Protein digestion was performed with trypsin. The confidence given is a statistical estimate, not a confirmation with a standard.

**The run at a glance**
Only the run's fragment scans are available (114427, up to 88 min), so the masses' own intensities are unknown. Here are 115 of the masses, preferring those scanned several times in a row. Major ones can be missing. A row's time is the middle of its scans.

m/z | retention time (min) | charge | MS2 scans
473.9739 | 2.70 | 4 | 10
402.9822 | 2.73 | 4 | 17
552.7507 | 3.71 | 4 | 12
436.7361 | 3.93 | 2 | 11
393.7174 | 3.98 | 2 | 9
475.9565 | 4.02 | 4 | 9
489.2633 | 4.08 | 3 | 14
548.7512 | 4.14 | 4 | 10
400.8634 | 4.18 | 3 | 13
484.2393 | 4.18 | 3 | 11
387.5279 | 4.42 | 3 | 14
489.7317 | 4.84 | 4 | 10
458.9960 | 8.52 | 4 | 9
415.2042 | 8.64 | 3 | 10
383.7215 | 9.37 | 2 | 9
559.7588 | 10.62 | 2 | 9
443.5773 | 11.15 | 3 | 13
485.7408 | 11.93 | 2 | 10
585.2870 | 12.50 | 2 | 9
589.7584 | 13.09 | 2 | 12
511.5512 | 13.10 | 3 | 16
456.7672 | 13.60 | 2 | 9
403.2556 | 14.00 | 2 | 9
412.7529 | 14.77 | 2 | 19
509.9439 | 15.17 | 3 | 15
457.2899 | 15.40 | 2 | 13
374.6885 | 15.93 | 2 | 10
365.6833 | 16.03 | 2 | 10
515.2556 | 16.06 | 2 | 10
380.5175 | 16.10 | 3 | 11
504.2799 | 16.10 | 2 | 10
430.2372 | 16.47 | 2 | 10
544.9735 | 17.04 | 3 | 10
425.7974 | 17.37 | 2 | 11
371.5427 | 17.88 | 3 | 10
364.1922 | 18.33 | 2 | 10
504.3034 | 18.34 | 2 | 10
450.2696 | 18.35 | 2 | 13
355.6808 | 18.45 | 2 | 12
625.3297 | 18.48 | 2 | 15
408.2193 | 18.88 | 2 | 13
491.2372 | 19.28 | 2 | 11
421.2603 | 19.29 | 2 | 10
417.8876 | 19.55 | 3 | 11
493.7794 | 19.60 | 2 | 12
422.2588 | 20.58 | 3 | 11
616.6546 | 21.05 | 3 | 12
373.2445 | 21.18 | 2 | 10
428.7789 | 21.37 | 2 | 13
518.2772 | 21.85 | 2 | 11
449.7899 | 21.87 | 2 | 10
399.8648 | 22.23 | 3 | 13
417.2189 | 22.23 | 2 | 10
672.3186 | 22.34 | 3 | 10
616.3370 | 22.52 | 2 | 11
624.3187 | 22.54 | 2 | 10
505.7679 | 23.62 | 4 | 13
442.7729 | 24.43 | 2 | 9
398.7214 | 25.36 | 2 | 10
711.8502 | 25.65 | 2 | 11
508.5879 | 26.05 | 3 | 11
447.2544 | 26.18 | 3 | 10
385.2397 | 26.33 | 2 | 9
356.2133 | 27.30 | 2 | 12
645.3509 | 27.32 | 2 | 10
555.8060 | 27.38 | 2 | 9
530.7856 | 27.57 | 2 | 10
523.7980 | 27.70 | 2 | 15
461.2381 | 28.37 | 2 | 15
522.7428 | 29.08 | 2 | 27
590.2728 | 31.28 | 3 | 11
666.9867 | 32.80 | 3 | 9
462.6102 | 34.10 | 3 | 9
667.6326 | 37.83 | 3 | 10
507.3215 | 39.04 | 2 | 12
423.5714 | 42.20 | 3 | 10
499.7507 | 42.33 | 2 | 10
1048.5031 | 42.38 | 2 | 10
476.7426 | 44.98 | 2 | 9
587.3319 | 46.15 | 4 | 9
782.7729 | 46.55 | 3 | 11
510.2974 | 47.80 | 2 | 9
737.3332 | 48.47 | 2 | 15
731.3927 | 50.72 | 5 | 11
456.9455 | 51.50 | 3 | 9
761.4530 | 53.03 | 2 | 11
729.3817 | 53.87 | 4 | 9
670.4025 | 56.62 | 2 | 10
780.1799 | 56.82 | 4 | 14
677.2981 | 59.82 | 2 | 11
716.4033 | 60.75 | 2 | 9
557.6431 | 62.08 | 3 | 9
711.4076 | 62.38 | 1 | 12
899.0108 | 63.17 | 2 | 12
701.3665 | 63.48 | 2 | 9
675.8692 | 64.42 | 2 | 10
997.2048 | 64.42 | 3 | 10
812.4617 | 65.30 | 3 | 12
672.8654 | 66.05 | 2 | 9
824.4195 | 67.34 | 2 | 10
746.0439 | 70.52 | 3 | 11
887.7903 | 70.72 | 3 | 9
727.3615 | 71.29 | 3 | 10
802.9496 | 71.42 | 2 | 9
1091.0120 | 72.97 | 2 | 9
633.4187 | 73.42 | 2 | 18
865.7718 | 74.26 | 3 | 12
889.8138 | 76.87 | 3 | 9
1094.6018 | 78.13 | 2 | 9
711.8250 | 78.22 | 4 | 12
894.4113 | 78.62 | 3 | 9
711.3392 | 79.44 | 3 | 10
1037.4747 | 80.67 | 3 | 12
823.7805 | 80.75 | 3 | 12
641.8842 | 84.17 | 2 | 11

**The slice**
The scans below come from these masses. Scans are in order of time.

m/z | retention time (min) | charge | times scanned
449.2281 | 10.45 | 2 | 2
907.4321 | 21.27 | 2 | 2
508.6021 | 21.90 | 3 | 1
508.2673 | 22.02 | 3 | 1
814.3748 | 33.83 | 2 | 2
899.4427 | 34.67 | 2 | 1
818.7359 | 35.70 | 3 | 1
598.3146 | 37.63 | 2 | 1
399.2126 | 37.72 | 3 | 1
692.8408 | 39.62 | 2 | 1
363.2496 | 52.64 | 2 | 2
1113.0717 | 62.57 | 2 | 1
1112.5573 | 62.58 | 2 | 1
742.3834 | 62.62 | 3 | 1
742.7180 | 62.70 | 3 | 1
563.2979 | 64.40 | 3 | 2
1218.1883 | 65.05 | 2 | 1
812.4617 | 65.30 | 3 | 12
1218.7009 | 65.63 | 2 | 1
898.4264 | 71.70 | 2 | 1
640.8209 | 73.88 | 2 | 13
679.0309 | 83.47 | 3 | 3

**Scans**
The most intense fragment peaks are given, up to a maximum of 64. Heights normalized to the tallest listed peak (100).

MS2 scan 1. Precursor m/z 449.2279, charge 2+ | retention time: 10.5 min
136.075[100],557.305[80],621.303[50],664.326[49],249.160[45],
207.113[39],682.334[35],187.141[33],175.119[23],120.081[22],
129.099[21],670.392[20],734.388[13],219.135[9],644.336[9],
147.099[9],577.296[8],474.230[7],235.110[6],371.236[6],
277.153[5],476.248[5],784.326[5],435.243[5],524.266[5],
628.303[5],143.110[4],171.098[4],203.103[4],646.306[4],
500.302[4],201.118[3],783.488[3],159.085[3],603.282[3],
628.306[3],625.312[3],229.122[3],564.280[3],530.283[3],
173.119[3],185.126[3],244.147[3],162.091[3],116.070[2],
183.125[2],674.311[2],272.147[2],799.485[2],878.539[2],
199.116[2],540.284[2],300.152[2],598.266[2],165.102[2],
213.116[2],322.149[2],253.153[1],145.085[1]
Matched peaks:
| m/z | ion |
|---|---|
| 175.119 | y1 |
| 435.243 | y3 |
| 564.280 | y4 |
| 621.303 | y5 |
| 734.388 | y6 |
| 277.153 | b2 |
| 557.305 | y5-CH4SO |
| 670.392 | y6-CH4SO |
| 249.160 | a2 |
| 136.075 | immonium Y |
Peptide call: YLGEIM[Oxidation]R
Estimated confidence: confident

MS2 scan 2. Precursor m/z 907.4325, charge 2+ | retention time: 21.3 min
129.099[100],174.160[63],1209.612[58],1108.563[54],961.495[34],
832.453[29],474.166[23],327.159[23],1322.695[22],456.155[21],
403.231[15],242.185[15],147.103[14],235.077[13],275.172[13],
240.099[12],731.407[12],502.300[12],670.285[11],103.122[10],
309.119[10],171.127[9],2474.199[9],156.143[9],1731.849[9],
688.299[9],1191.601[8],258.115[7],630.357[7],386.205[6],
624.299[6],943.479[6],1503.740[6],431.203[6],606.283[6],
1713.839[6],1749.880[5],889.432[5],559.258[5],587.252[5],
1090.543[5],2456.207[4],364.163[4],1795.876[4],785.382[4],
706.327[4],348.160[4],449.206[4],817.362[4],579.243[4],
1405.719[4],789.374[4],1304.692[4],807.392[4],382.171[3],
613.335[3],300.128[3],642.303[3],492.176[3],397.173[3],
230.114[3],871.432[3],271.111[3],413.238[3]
Matched peaks:
| m/z | ion |
|---|---|
| 275.172 | y3 |
| 403.231 | y4 |
| 502.300 | y5 |
| 630.357 | y6 |
| 731.407 | y7 |
| 832.453 | y8 |
| 961.495 | y9 |
| 1108.563 | y10 |
| 1209.612 | y11 |
| 1322.695 | y12 |
| 492.176 | b4 |
| 386.205 | y4-NH3 |
| 613.335 | y6-NH3 |
| 943.479 | y9-H2O |
| 1191.601 | y11-H2O |
| 1304.692 | y12-H2O |
| 240.099 | b2-H2O |
| 474.166 | b4-H2O |
| 587.252 | b5-H2O |
| 688.299 | b6-H2O |
| 789.374 | b7-CH4SO |
| 230.114 | a2 |
| 235.077 | internal-SM[Oxidation] |
| 348.160 | internal-SM[Oxidation]L |
| 449.206 | internal-SM[Oxidation]LT |
Peptide call: EQSM[Oxidation]LTFETTQVQGAK
Estimated confidence: confident

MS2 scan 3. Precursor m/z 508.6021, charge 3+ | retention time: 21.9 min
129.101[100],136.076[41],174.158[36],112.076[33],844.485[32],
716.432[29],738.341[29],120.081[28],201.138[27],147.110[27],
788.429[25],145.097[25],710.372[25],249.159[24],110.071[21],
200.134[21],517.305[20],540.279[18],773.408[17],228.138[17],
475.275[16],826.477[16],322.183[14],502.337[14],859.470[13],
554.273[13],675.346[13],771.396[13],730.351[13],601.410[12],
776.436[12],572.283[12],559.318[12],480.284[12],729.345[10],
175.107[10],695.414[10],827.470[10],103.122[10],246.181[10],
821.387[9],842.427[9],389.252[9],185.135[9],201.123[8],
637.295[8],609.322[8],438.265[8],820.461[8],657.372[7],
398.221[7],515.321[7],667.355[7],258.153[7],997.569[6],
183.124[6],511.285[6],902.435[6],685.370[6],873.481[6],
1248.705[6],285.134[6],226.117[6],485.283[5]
Matched peaks:
| m/z | ion |
|---|---|
| 246.181 | y2 |
| 480.284 | y4 |
| 609.322 | y5 |
| 710.372 | y6 |
| 398.221 | b3 |
| 572.283 | b5 |
| 685.370 | b6 |
| 129.101 | y1-H2O |
| 554.273 | b5-H2O |
| 667.355 | b6-H2O |
| 657.372 | a6 |
| 110.071 | immonium H |
| 120.081 | immonium F |
Peptide call: IFHSSLQTESFVK with an M+1 precursor
Estimated confidence: fairly confident

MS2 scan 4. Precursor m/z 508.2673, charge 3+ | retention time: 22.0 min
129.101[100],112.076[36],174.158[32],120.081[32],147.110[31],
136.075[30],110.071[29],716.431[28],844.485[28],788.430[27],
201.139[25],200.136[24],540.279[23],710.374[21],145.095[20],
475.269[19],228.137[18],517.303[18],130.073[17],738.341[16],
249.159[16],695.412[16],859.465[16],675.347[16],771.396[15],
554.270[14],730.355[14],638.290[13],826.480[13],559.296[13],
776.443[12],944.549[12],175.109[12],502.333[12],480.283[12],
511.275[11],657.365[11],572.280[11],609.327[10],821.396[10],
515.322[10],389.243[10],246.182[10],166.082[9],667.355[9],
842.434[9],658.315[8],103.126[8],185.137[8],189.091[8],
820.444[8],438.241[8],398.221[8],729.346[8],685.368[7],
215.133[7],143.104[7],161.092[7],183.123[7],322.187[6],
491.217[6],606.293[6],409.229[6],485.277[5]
Matched peaks:
| m/z | ion |
|---|---|
| 246.182 | y2 |
| 480.283 | y4 |
| 609.327 | y5 |
| 710.374 | y6 |
| 398.221 | b3 |
| 572.280 | b5 |
| 685.368 | b6 |
| 554.270 | b5-H2O |
| 667.355 | b6-H2O |
| 110.071 | immonium H |
| 120.081 | immonium F |
Peptide call: IFHSSLQTESFVK
Estimated confidence: confident

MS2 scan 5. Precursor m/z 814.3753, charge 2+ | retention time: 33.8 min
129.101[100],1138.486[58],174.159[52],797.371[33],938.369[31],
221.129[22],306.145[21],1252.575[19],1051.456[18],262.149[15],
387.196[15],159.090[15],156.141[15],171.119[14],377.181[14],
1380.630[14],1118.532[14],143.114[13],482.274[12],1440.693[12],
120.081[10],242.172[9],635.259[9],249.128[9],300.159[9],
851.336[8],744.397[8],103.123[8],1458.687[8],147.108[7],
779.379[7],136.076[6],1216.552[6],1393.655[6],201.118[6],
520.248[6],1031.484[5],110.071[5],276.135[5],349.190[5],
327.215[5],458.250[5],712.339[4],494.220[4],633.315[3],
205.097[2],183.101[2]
Matched peaks:
| m/z | ion |
|---|---|
| 262.149 | y2 |
| 635.259 | y5 |
| 851.336 | y7 |
| 938.369 | y8 |
| 1051.456 | y9 |
| 1138.486 | y10 |
| 249.128 | b2 |
| 306.145 | b3 |
| 377.181 | b4 |
| 221.129 | a2 |
| 349.190 | a4 |
| 276.135 | internal-FGA |
| 120.081 | immonium F |
Peptide call: TFGAISLSTDEEDSR
Estimated confidence: confident

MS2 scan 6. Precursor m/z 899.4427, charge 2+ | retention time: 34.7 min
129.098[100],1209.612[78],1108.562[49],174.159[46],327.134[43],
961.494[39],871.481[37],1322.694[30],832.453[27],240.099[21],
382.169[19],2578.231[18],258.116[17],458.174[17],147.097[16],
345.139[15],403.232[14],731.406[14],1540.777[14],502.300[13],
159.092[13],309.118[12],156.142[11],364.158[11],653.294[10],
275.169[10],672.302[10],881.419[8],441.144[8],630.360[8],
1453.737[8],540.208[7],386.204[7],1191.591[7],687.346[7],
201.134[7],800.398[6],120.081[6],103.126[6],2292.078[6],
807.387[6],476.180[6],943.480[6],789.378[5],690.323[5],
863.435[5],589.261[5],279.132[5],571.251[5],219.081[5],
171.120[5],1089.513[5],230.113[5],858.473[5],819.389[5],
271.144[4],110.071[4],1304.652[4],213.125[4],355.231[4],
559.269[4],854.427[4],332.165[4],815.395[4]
Compared with scan 2, the neutral mass is about 15.98 Da lighter. Recurring here: that scan's y5, y6, y7, y8, y9, y10, y11 and y12.
Matched peaks:
| m/z | ion |
|---|---|
| 275.169 | y3 |
| 403.232 | y4 |
| 502.300 | y5 |
| 630.360 | y6 |
| 731.406 | y7 |
| 832.453 | y8 |
| 961.494 | y9 |
| 1108.562 | y10 |
| 1209.612 | y11 |
| 1322.694 | y12 |
| 1453.737 | y13 |
| 1540.777 | y14 |
| 345.139 | b3 |
| 476.180 | b4 |
| 589.261 | b5 |
| 690.323 | b6 |
| 386.204 | y4-NH3 |
| 943.480 | y9-H2O |
| 1191.591 | y11-H2O |
| 240.099 | b2-H2O |
| 327.134 | b3-H2O |
| 458.174 | b4-H2O |
| 571.251 | b5-H2O |
| 672.302 | b6-H2O |
| 230.113 | a2 |
| 219.081 | internal-SM |
| 332.165 | internal-SML |
| 120.081 | immonium F |
Peptide call: EQSMLTFETTQVQGAK
Estimated confidence: fairly confident

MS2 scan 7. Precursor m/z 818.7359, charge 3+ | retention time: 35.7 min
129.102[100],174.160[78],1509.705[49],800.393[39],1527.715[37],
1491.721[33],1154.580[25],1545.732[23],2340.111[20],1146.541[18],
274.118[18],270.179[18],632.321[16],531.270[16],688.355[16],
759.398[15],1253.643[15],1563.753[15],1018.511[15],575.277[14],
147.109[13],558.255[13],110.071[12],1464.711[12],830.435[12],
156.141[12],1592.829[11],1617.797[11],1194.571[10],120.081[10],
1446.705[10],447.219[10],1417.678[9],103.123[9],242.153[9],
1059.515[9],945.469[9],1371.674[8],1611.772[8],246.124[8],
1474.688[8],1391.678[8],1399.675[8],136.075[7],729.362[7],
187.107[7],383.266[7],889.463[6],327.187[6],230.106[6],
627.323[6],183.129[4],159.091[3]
Matched peaks:
| m/z | ion |
|---|---|
| 447.219 | y4 |
| 575.277 | y5 |
| 688.355 | y6 |
| 759.398 | y7 |
| 830.435 | y8 |
| 945.469 | y9 |
| 1059.515 | y10 |
| 1146.541 | y11 |
| 1474.688 | y14 |
| 1611.772 | y15 |
| 2340.111 | y22 |
| 1194.571 | b11 |
| 129.102 | y1-H2O |
| 558.255 | y5-NH3 |
| 1491.721 | b14-NH3 |
| 110.071 | immonium H |
Peptide call: LN[Deamidated]GSLQEVHNTLSNDAAIQGNEK with an M+1 precursor
Estimated confidence: fairly confident

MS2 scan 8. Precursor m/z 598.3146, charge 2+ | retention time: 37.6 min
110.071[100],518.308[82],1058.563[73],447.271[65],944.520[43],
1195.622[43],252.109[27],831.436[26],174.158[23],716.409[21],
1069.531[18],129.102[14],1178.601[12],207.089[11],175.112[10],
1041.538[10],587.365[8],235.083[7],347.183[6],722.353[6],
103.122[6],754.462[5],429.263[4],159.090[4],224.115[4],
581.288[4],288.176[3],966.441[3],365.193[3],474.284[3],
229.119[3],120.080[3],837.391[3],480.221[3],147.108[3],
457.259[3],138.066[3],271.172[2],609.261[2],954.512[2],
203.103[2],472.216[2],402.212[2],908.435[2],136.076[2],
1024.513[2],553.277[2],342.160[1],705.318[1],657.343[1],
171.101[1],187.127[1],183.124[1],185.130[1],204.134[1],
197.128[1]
Matched peaks:
| m/z | ion |
|---|---|
| 474.284 | y3 |
| 587.365 | y4 |
| 716.409 | y5 |
| 831.436 | y6 |
| 944.520 | y7 |
| 1058.563 | y8 |
| 252.109 | b2 |
| 365.193 | b3 |
| 480.221 | b4 |
| 609.261 | b5 |
| 722.353 | b6 |
| 457.259 | y3-NH3 |
| 1041.538 | y8-NH3 |
| 235.083 | b2-NH3 |
| 347.183 | b3-H2O |
| 705.318 | b6-NH3 |
| 224.115 | a2 |
| 1195.622 | parent |
| 229.119 | internal-ID |
| 110.071 | immonium H |
| 159.090 | immonium W |
Peptide call: HNIDELWLR
Estimated confidence: confident

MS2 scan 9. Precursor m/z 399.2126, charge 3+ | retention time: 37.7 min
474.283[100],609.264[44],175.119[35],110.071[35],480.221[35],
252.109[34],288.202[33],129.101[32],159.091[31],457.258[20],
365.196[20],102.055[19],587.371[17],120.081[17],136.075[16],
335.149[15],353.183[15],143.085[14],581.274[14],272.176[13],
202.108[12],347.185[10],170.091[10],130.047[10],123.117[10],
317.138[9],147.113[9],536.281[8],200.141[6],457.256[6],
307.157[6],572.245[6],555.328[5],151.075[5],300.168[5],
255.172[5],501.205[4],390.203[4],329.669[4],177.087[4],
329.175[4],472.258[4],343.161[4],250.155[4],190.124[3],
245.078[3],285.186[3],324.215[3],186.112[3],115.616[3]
Same neutral mass as scan 8, at another charge and at about the same time. Recurring here: scan 8's b2, b3, b4, b5, y3 and y4.
Matched peaks:
| m/z | ion |
|---|---|
| 175.119 | y1 |
| 288.202 | y2 |
| 474.283 | y3 |
| 587.371 | y4 |
| 252.109 | b2 |
| 365.196 | b3 |
| 480.221 | b4 |
| 609.264 | b5 |
| 457.256 | y3-NH3 |
| 347.185 | b3-H2O |
| 245.078 | internal-DE |
| 343.161 | internal-NID |
| 102.055 | immonium E |
| 110.071 | immonium H |
| 159.091 | immonium W |
Peptide call: HNIDELWLR
Estimated confidence: confident

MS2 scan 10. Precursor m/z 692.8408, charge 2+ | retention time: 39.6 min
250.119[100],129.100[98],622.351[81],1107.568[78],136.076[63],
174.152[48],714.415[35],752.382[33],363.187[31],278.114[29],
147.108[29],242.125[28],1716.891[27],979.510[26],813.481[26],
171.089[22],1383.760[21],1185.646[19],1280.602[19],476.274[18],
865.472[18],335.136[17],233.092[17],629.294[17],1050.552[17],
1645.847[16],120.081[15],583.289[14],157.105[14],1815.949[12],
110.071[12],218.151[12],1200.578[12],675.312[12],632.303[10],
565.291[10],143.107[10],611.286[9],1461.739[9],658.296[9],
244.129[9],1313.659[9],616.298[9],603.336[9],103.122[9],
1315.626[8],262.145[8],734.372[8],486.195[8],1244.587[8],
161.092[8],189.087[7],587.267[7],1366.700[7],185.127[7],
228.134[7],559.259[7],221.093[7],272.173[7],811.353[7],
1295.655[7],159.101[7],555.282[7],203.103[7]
Matched peaks:
| m/z | ion |
|---|---|
| 363.187 | y3 |
| 476.274 | y4 |
| 752.382 | y6 |
| 865.472 | y7 |
| 979.510 | y8 |
| 1050.552 | y9 |
| 1107.568 | y10 |
| 278.114 | b2 |
| 335.136 | b3 |
| 244.129 | y2-H2O |
| 734.372 | y6-H2O |
| 250.119 | a2 |
| 120.081 | immonium F |
| 136.076 | immonium Y |
Peptide call: NYGANLEFITDK
Estimated confidence: confident

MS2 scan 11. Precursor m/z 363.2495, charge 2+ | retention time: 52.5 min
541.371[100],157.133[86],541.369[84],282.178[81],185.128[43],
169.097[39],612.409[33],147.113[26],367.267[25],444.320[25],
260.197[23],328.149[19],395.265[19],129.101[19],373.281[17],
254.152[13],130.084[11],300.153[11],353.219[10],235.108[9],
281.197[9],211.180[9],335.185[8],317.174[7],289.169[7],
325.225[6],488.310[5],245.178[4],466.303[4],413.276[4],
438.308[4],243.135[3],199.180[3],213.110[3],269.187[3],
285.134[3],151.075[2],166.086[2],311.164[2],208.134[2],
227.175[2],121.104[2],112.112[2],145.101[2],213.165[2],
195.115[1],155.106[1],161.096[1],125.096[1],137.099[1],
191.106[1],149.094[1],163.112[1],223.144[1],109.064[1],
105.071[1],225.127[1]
Matched peaks:
| m/z | ion |
|---|---|
| 147.113 | y1 |
| 260.197 | y2 |
| 373.281 | y3 |
| 444.320 | y4 |
| 541.371 | y5 |
| 612.409 | y6 |
| 185.128 | b2 |
| 282.178 | b3 |
| 353.219 | b4 |
| 466.303 | b5 |
| 129.101 | y1-H2O |
| 157.133 | a2 |
| 325.225 | a4 |
| 438.308 | a5 |
| 169.097 | internal-AP |
| 199.180 | internal-LI-CO |
| 227.175 | internal-LI |
| 395.265 | internal-PALI |
Peptide call: IAPALIK
Estimated confidence: confident

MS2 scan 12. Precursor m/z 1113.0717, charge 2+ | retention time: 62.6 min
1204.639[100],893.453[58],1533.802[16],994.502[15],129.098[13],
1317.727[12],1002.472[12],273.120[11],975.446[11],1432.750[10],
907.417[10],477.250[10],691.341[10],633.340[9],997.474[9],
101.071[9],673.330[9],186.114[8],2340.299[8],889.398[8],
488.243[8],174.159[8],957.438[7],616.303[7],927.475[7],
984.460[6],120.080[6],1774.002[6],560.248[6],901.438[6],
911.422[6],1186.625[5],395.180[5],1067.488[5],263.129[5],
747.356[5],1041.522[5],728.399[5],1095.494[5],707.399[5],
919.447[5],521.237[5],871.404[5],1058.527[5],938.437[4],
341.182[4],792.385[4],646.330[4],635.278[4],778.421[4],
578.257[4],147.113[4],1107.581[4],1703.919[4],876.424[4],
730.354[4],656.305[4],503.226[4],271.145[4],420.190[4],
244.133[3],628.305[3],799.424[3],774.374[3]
Matched peaks:
| m/z | ion |
|---|---|
| 147.113 | y1 |
| 477.250 | y4 |
| 633.340 | y6 |
| 893.453 | y8 |
| 994.502 | y9 |
| 1107.581 | y10 |
| 1204.639 | y11 |
| 1317.727 | y12 |
| 1432.750 | y13 |
| 1533.802 | y14 |
| 1703.919 | y16 |
| 273.120 | b3 |
| 420.190 | b4 |
| 521.237 | b5 |
| 578.257 | b6 |
| 691.341 | b7 |
| 792.385 | b8 |
| 907.417 | b9 |
| 876.424 | y8-NH3 |
| 1186.625 | y11-H2O |
| 503.226 | b5-H2O |
| 560.248 | b6-H2O |
| 673.330 | b7-H2O |
| 774.374 | b8-H2O |
| 889.398 | b9-H2O |
| 101.071 | immonium Q |
| 120.080 | immonium F |
Peptide call: SGQFTGLTDIPLTPYGVAQMK with an M+1 precursor
Estimated confidence: confident

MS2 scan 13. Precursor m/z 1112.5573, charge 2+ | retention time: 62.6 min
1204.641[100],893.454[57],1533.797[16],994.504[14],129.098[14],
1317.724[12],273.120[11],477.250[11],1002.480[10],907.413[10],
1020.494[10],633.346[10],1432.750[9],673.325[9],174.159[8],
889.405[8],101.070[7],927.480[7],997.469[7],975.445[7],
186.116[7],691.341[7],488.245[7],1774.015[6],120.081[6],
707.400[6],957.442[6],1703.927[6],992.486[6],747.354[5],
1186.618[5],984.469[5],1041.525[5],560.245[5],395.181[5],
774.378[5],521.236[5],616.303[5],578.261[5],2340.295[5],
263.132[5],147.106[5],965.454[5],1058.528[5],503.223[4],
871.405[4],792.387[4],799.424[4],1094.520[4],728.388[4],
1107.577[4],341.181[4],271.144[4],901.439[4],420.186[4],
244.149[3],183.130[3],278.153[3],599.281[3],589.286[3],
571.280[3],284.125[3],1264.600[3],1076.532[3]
Matched peaks:
| m/z | ion |
|---|---|
| 278.153 | y2 |
| 477.250 | y4 |
| 633.346 | y6 |
| 893.454 | y8 |
| 994.504 | y9 |
| 1107.577 | y10 |
| 1204.641 | y11 |
| 1317.724 | y12 |
| 1432.750 | y13 |
| 1533.797 | y14 |
| 273.120 | b3 |
| 420.186 | b4 |
| 521.236 | b5 |
| 578.261 | b6 |
| 691.341 | b7 |
| 792.387 | b8 |
| 907.413 | b9 |
| 1020.494 | b10 |
| 1186.618 | y11-H2O |
| 503.223 | b5-H2O |
| 560.245 | b6-H2O |
| 673.325 | b7-H2O |
| 774.378 | b8-H2O |
| 889.405 | b9-H2O |
| 1002.480 | b10-H2O |
| 101.070 | immonium Q |
| 120.081 | immonium F |
Peptide call: SGQFTGLTDIPLTPYGVAQMK
Estimated confidence: fairly confident

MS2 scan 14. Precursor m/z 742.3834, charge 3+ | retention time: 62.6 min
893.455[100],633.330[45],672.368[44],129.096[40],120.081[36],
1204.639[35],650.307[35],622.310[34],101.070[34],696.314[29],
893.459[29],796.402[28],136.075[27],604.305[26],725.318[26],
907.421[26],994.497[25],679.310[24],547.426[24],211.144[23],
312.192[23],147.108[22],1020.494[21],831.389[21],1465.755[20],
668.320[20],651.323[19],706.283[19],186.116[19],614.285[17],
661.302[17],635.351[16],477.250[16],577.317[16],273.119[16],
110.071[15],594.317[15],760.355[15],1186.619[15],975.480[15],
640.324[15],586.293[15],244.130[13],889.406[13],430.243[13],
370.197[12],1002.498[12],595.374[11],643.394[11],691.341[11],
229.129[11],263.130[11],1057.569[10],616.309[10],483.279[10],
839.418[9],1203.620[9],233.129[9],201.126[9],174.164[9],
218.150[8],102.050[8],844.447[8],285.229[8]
Matched peaks:
| m/z | ion |
|---|---|
| 477.250 | y4 |
| 796.402 | y7 |
| 893.455 | y8 |
| 994.497 | y9 |
| 1204.639 | y11 |
| 273.119 | b3 |
| 691.341 | b7 |
| 907.421 | b9 |
| 1020.494 | b10 |
| 616.309 | y6-NH3 |
| 1186.619 | y11-H2O |
| 594.317 | y11-NH3 2+ |
| 889.406 | b9-H2O |
| 1002.498 | b10-H2O |
| 312.192 | internal-PLT |
| 101.070 | immonium Q |
| 120.081 | immonium F |
| 136.075 | immonium Y |
Peptide call: SGQFTGLTDIPLTPYGVAQMK with an M+1 precursor
Estimated confidence: fairly confident

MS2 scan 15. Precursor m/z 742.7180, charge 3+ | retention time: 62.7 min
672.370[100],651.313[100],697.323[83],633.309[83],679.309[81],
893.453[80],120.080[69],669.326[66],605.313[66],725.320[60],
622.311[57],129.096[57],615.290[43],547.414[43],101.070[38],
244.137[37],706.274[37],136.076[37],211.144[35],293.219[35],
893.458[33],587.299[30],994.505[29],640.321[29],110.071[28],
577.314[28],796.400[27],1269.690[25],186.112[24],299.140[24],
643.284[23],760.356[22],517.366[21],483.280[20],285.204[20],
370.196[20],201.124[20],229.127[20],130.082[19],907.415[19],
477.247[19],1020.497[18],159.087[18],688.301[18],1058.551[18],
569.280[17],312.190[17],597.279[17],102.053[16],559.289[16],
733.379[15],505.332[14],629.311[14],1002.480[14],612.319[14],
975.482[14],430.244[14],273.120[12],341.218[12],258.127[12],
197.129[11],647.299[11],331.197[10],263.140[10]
Matched peaks:
| m/z | ion |
|---|---|
| 477.247 | y4 |
| 796.400 | y7 |
| 893.453 | y8 |
| 994.505 | y9 |
| 273.120 | b3 |
| 907.415 | b9 |
| 1020.497 | b10 |
| 559.289 | y5-NH3 |
| 1002.480 | b10-H2O |
| 101.070 | immonium Q |
| 120.080 | immonium F |
| 136.076 | immonium Y |
Peptide call: SGQFTGLTDIPLTPYGVAQMK with an M+2 precursor
Estimated confidence: fairly confident

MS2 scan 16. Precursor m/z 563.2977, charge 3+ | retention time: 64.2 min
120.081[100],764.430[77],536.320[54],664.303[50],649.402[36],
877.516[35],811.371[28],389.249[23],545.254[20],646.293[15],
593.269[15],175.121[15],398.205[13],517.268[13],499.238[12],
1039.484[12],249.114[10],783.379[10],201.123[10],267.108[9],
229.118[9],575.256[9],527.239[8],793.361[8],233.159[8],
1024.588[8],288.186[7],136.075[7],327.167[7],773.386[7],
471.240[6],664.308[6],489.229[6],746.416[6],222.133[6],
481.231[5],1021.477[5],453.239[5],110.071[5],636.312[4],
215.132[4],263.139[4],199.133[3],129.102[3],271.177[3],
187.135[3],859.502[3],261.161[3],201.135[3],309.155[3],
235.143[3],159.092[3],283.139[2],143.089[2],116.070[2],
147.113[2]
Matched peaks:
| m/z | ion |
|---|---|
| 175.121 | y1 |
| 389.249 | y3 |
| 536.320 | y4 |
| 649.402 | y5 |
| 764.430 | y6 |
| 877.516 | y7 |
| 1024.588 | y8 |
| 267.108 | b2 |
| 593.269 | b5 |
| 664.303 | b6 |
| 811.371 | b7 |
| 1039.484 | b9 |
| 271.177 | y2-NH3 |
| 746.416 | y6-H2O |
| 859.502 | y7-H2O |
| 575.256 | b5-H2O |
| 646.293 | b6-H2O |
| 793.361 | b7-H2O |
| 1021.477 | b9-H2O |
| 636.312 | a6 |
| 783.379 | a7 |
| 201.123 | internal-LD-CO |
| 229.118 | internal-LD |
| 261.161 | internal-FL |
| 309.155 | internal-PTQ-H2O |
| 327.167 | internal-PTQ |
| 398.205 | internal-PTQA |
| 110.071 | immonium H |
| 120.081 | immonium F |
Peptide call: EHPTQAFLDLFTIR
Estimated confidence: confident

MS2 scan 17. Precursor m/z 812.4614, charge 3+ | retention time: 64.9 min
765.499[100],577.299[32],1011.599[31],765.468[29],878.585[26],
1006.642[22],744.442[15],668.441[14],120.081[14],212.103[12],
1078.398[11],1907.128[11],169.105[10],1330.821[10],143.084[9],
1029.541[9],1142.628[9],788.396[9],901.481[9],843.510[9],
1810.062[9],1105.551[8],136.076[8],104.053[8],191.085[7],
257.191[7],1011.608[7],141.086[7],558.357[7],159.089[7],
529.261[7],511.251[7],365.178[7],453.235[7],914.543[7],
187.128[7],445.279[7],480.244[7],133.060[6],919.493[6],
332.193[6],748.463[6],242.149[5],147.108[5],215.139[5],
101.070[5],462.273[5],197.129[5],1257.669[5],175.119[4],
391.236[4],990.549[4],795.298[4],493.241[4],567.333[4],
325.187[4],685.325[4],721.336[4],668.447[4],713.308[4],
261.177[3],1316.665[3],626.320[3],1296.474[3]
Matched peaks:
| m/z | ion |
|---|---|
| 175.119 | y1 |
| 668.447 | y6 |
| 765.499 | y7 |
| 878.585 | y8 |
| 1006.642 | y9 |
| 1330.821 | y12 |
| 1810.062 | y17 |
| 1907.128 | y18 |
| 529.261 | b5 |
| 626.320 | b6 |
| 919.493 | b9 |
| 1105.551 | b11 |
| 1316.665 | b13 |
| 511.251 | b5-H2O |
| 901.481 | b9-H2O |
| 215.139 | a2 |
| 325.187 | internal-PNL |
| 391.236 | internal-PPPV |
| 462.273 | internal-PPPVA |
| 480.244 | internal-PPVAD |
| 577.299 | internal-PPPVAD |
| 101.070 | immonium Q |
Peptide call: ELGTQPPPVADPNLQLPPVILAR
Estimated confidence: fairly confident

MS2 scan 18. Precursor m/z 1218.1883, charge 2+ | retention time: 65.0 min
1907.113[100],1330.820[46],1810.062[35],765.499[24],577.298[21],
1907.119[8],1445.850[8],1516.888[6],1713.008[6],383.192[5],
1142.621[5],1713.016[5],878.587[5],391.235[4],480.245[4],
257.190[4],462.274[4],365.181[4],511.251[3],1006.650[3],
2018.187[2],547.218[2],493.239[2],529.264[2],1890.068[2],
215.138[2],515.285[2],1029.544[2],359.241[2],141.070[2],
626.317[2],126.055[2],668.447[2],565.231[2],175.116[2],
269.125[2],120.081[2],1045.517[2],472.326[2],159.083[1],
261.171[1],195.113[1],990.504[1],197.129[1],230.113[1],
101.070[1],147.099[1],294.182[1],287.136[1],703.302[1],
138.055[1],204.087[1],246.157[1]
The same neutral mass as scan 17, at another charge and at about the same time. The peaks in common include that scan's b6, y6, y7, y8, y9, y12, y17 and y18.
Matched peaks:
| m/z | ion |
|---|---|
| 246.157 | y2 |
| 359.241 | y3 |
| 472.326 | y4 |
| 668.447 | y6 |
| 765.499 | y7 |
| 878.587 | y8 |
| 1006.650 | y9 |
| 1330.820 | y12 |
| 1445.850 | y13 |
| 1516.888 | y14 |
| 1713.008 | y16 |
| 1810.062 | y17 |
| 1907.113 | y18 |
| 529.264 | b5 |
| 626.317 | b6 |
| 383.192 | b4-H2O |
| 511.251 | b5-H2O |
| 215.138 | a2 |
| 195.113 | internal-PP |
| 197.129 | internal-PV |
| 230.113 | internal-TQ |
| 269.125 | internal-GTQ-H2O |
| 287.136 | internal-GTQ |
| 294.182 | internal-PPV |
| 391.235 | internal-PPPV |
| 462.274 | internal-PPPVA |
| 480.245 | internal-PPVAD |
| 577.298 | internal-PPPVAD |
| 101.070 | immonium Q |
Peptide call: ELGTQPPPVADPNLQLPPVILAR
Estimated confidence: confident

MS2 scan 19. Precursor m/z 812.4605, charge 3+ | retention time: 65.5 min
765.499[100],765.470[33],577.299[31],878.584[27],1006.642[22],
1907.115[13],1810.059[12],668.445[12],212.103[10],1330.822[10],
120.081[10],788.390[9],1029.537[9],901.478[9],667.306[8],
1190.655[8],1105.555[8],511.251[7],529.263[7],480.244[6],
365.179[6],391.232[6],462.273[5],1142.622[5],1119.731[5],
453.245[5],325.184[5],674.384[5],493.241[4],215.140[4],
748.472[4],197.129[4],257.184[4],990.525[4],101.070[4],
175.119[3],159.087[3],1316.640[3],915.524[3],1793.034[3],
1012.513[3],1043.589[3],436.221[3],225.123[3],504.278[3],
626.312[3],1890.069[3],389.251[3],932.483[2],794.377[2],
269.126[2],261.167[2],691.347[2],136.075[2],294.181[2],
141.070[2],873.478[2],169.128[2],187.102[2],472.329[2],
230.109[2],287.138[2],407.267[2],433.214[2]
Same neutral mass as scan 18, at another charge and at about the same time. Shared peaks include that scan's y4, y6, y7, y8, y9, y12, y17 and y18.
Matched peaks:
| m/z | ion |
|---|---|
| 175.119 | y1 |
| 472.329 | y4 |
| 668.445 | y6 |
| 765.499 | y7 |
| 878.584 | y8 |
| 1006.642 | y9 |
| 1119.731 | y10 |
| 1330.822 | y12 |
| 1810.059 | y17 |
| 1907.115 | y18 |
| 529.263 | b5 |
| 626.312 | b6 |
| 990.525 | b10 |
| 1105.555 | b11 |
| 1316.640 | b13 |
| 748.472 | y7-NH3 |
| 1793.034 | y17-NH3 |
| 225.123 | b2-H2O |
| 511.251 | b5-H2O |
| 901.478 | b9-H2O |
| 215.140 | a2 |
| 197.129 | internal-PV |
| 212.103 | internal-PN |
| 269.126 | internal-GTQ-H2O |
| 287.138 | internal-GTQ |
| 294.181 | internal-PPV |
| 391.232 | internal-PPPV |
| 407.267 | internal-LPPV |
| 453.245 | internal-PNLQ |
| 462.273 | internal-PPPVA |
| 480.244 | internal-PPVAD |
| 577.299 | internal-PPPVAD |
| 101.070 | immonium Q |
Peptide call: ELGTQPPPVADPNLQLPPVILAR
Estimated confidence: confident

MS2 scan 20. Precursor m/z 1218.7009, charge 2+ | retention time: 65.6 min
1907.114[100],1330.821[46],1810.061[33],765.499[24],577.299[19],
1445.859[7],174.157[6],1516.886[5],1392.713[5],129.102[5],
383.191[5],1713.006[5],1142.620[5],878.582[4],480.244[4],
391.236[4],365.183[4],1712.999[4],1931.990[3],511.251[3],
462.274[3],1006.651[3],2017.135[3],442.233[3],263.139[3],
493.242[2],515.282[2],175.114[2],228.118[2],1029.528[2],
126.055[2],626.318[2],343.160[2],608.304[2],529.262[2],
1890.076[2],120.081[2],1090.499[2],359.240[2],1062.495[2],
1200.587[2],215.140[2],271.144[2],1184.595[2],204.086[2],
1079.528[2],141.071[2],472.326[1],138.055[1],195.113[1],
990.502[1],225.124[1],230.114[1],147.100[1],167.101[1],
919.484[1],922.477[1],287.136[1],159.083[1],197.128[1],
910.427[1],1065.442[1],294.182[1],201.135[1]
Matched peaks:
| m/z | ion |
|---|---|
| 359.240 | y3 |
| 472.326 | y4 |
| 765.499 | y7 |
| 878.582 | y8 |
| 1006.651 | y9 |
| 1330.821 | y12 |
| 1445.859 | y13 |
| 1516.886 | y14 |
| 1713.006 | y16 |
| 1810.061 | y17 |
| 1907.114 | y18 |
| 529.262 | b5 |
| 626.318 | b6 |
| 919.484 | b9 |
| 1890.076 | y18-NH3 |
| 225.124 | b2-H2O |
| 383.191 | b4-H2O |
| 511.251 | b5-H2O |
| 608.304 | b6-H2O |
| 1184.595 | b12-H2O |
| 215.140 | a2 |
| 195.113 | internal-PP |
| 197.128 | internal-PV |
| 230.114 | internal-TQ |
| 287.136 | internal-GTQ |
| 294.182 | internal-PPV |
| 391.236 | internal-PPPV |
| 462.274 | internal-PPPVA |
| 480.244 | internal-PPVAD |
| 577.299 | internal-PPPVAD |
Peptide call: ELGTQPPPVADPNLQLPPVILAR with an M+1 precursor
Estimated confidence: fairly confident

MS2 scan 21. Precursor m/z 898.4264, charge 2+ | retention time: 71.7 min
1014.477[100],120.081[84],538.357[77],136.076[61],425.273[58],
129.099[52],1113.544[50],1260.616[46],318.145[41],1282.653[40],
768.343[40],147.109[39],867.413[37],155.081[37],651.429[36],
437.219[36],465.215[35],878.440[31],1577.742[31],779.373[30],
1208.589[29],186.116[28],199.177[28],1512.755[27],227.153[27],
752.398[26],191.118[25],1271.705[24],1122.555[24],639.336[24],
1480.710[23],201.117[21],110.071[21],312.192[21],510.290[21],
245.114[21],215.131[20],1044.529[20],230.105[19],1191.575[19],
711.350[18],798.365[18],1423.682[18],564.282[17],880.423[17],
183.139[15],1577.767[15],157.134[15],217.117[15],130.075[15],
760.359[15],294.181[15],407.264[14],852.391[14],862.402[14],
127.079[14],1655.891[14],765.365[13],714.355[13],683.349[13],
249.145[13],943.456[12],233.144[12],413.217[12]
Matched peaks:
| m/z | ion |
|---|---|
| 294.181 | y2 |
| 768.343 | y6 |
| 867.413 | y7 |
| 1014.477 | y8 |
| 1113.544 | y9 |
| 1260.616 | y10 |
| 1423.682 | y11 |
| 1480.710 | y12 |
| 1577.742 | y13 |
| 191.118 | a2 |
| 318.145 | internal-PGY |
| 465.215 | internal-FPGY |
| 564.282 | internal-PGYFV |
| 711.350 | internal-PGYFVF |
| 120.081 | immonium F |
| 136.076 | immonium Y |
Peptide call: AFPGYFVFVEEESFK
Estimated confidence: fairly confident

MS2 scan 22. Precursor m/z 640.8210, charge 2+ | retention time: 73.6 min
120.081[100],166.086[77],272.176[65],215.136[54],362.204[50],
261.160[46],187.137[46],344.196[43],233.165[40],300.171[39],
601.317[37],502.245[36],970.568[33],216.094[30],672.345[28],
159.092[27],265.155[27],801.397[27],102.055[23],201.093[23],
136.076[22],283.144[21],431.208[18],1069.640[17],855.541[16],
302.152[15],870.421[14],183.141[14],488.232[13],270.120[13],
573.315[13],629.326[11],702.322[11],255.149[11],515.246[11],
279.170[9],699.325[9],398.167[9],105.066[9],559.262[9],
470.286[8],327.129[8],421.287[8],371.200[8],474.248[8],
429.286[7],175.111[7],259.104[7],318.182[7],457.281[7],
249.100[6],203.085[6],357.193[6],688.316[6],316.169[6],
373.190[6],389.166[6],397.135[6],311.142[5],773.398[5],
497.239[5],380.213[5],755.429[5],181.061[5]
Matched peaks:
| m/z | ion |
|---|---|
| 166.086 | y1 |
| 265.155 | y2 |
| 300.171 | b2 |
| 431.208 | b3 |
| 502.245 | b4 |
| 601.317 | b5 |
| 672.345 | b6 |
| 801.397 | b7 |
| 870.421 | b8-H2O |
| 272.176 | a2 |
| 773.398 | a7 |
| 302.152 | internal-MAV |
| 316.169 | internal-IMA |
| 373.190 | internal-MAVA |
| 102.055 | immonium E |
| 120.081 | immonium F |
| 159.092 | immonium W |
Peptide call: WIMAVAESQVF
Estimated confidence: confident

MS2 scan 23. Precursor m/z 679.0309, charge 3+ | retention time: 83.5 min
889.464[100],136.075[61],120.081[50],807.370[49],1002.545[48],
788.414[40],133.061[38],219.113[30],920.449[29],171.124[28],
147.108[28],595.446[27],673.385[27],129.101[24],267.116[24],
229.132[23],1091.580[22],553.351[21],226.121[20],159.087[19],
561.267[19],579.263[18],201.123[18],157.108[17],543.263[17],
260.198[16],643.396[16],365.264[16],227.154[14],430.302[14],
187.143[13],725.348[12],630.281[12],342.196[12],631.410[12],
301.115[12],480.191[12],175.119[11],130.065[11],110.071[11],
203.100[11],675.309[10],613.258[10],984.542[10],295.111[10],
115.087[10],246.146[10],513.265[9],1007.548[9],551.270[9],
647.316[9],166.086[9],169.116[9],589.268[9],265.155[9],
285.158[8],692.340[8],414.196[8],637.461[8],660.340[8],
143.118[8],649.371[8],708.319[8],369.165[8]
Matched peaks:
| m/z | ion |
|---|---|
| 260.198 | y2 |
| 187.143 | y3 2+ |
| 430.302 | y4 |
| 673.385 | y6 |
| 788.414 | y7 |
| 889.464 | y8 |
| 1002.545 | y9 |
| 295.111 | b2 |
| 480.191 | b4 |
| 579.263 | b5 |
| 692.340 | b6 |
| 807.370 | b7 |
| 920.449 | b8 |
| 129.101 | y1-H2O |
| 984.542 | y9-H2O |
| 675.309 | b6-NH3 |
| 267.116 | a2 |
| 285.158 | internal-GQV |
| 301.115 | internal-NEG |
| 414.196 | internal-NEGI |
| 136.075 | immonium Y |
Peptide call: YMGQVLDILLTDNEGIIK
Estimated confidence: confident

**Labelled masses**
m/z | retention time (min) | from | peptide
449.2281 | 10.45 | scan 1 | YLGEIM[Oxidation]R
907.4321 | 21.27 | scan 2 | EQSM[Oxidation]LTFETTQVQGAK
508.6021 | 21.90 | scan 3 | IFHSSLQTESFVK with an M+1 precursor
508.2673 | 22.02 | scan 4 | IFHSSLQTESFVK
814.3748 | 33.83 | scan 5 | TFGAISLSTDEEDSR
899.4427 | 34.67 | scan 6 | EQSMLTFETTQVQGAK
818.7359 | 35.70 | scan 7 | LN[Deamidated]GSLQEVHNTLSNDAAIQGNEK with an M+1 precursor
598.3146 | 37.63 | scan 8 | HNIDELWLR
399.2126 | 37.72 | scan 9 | HNIDELWLR
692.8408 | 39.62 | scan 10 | NYGANLEFITDK
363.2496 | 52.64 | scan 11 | IAPALIK
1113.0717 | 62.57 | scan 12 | SGQFTGLTDIPLTPYGVAQMK with an M+1 precursor
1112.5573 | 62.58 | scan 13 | SGQFTGLTDIPLTPYGVAQMK
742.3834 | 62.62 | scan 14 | SGQFTGLTDIPLTPYGVAQMK with an M+1 precursor
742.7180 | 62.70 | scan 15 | SGQFTGLTDIPLTPYGVAQMK with an M+2 precursor
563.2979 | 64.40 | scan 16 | EHPTQAFLDLFTIR
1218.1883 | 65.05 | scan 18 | ELGTQPPPVADPNLQLPPVILAR
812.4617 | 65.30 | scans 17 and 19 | ELGTQPPPVADPNLQLPPVILAR
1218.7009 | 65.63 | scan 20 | ELGTQPPPVADPNLQLPPVILAR with an M+1 precursor
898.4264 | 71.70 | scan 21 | AFPGYFVFVEEESFK
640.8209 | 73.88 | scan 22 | WIMAVAESQVF
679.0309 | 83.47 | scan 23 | YMGQVLDILLTDNEGIIK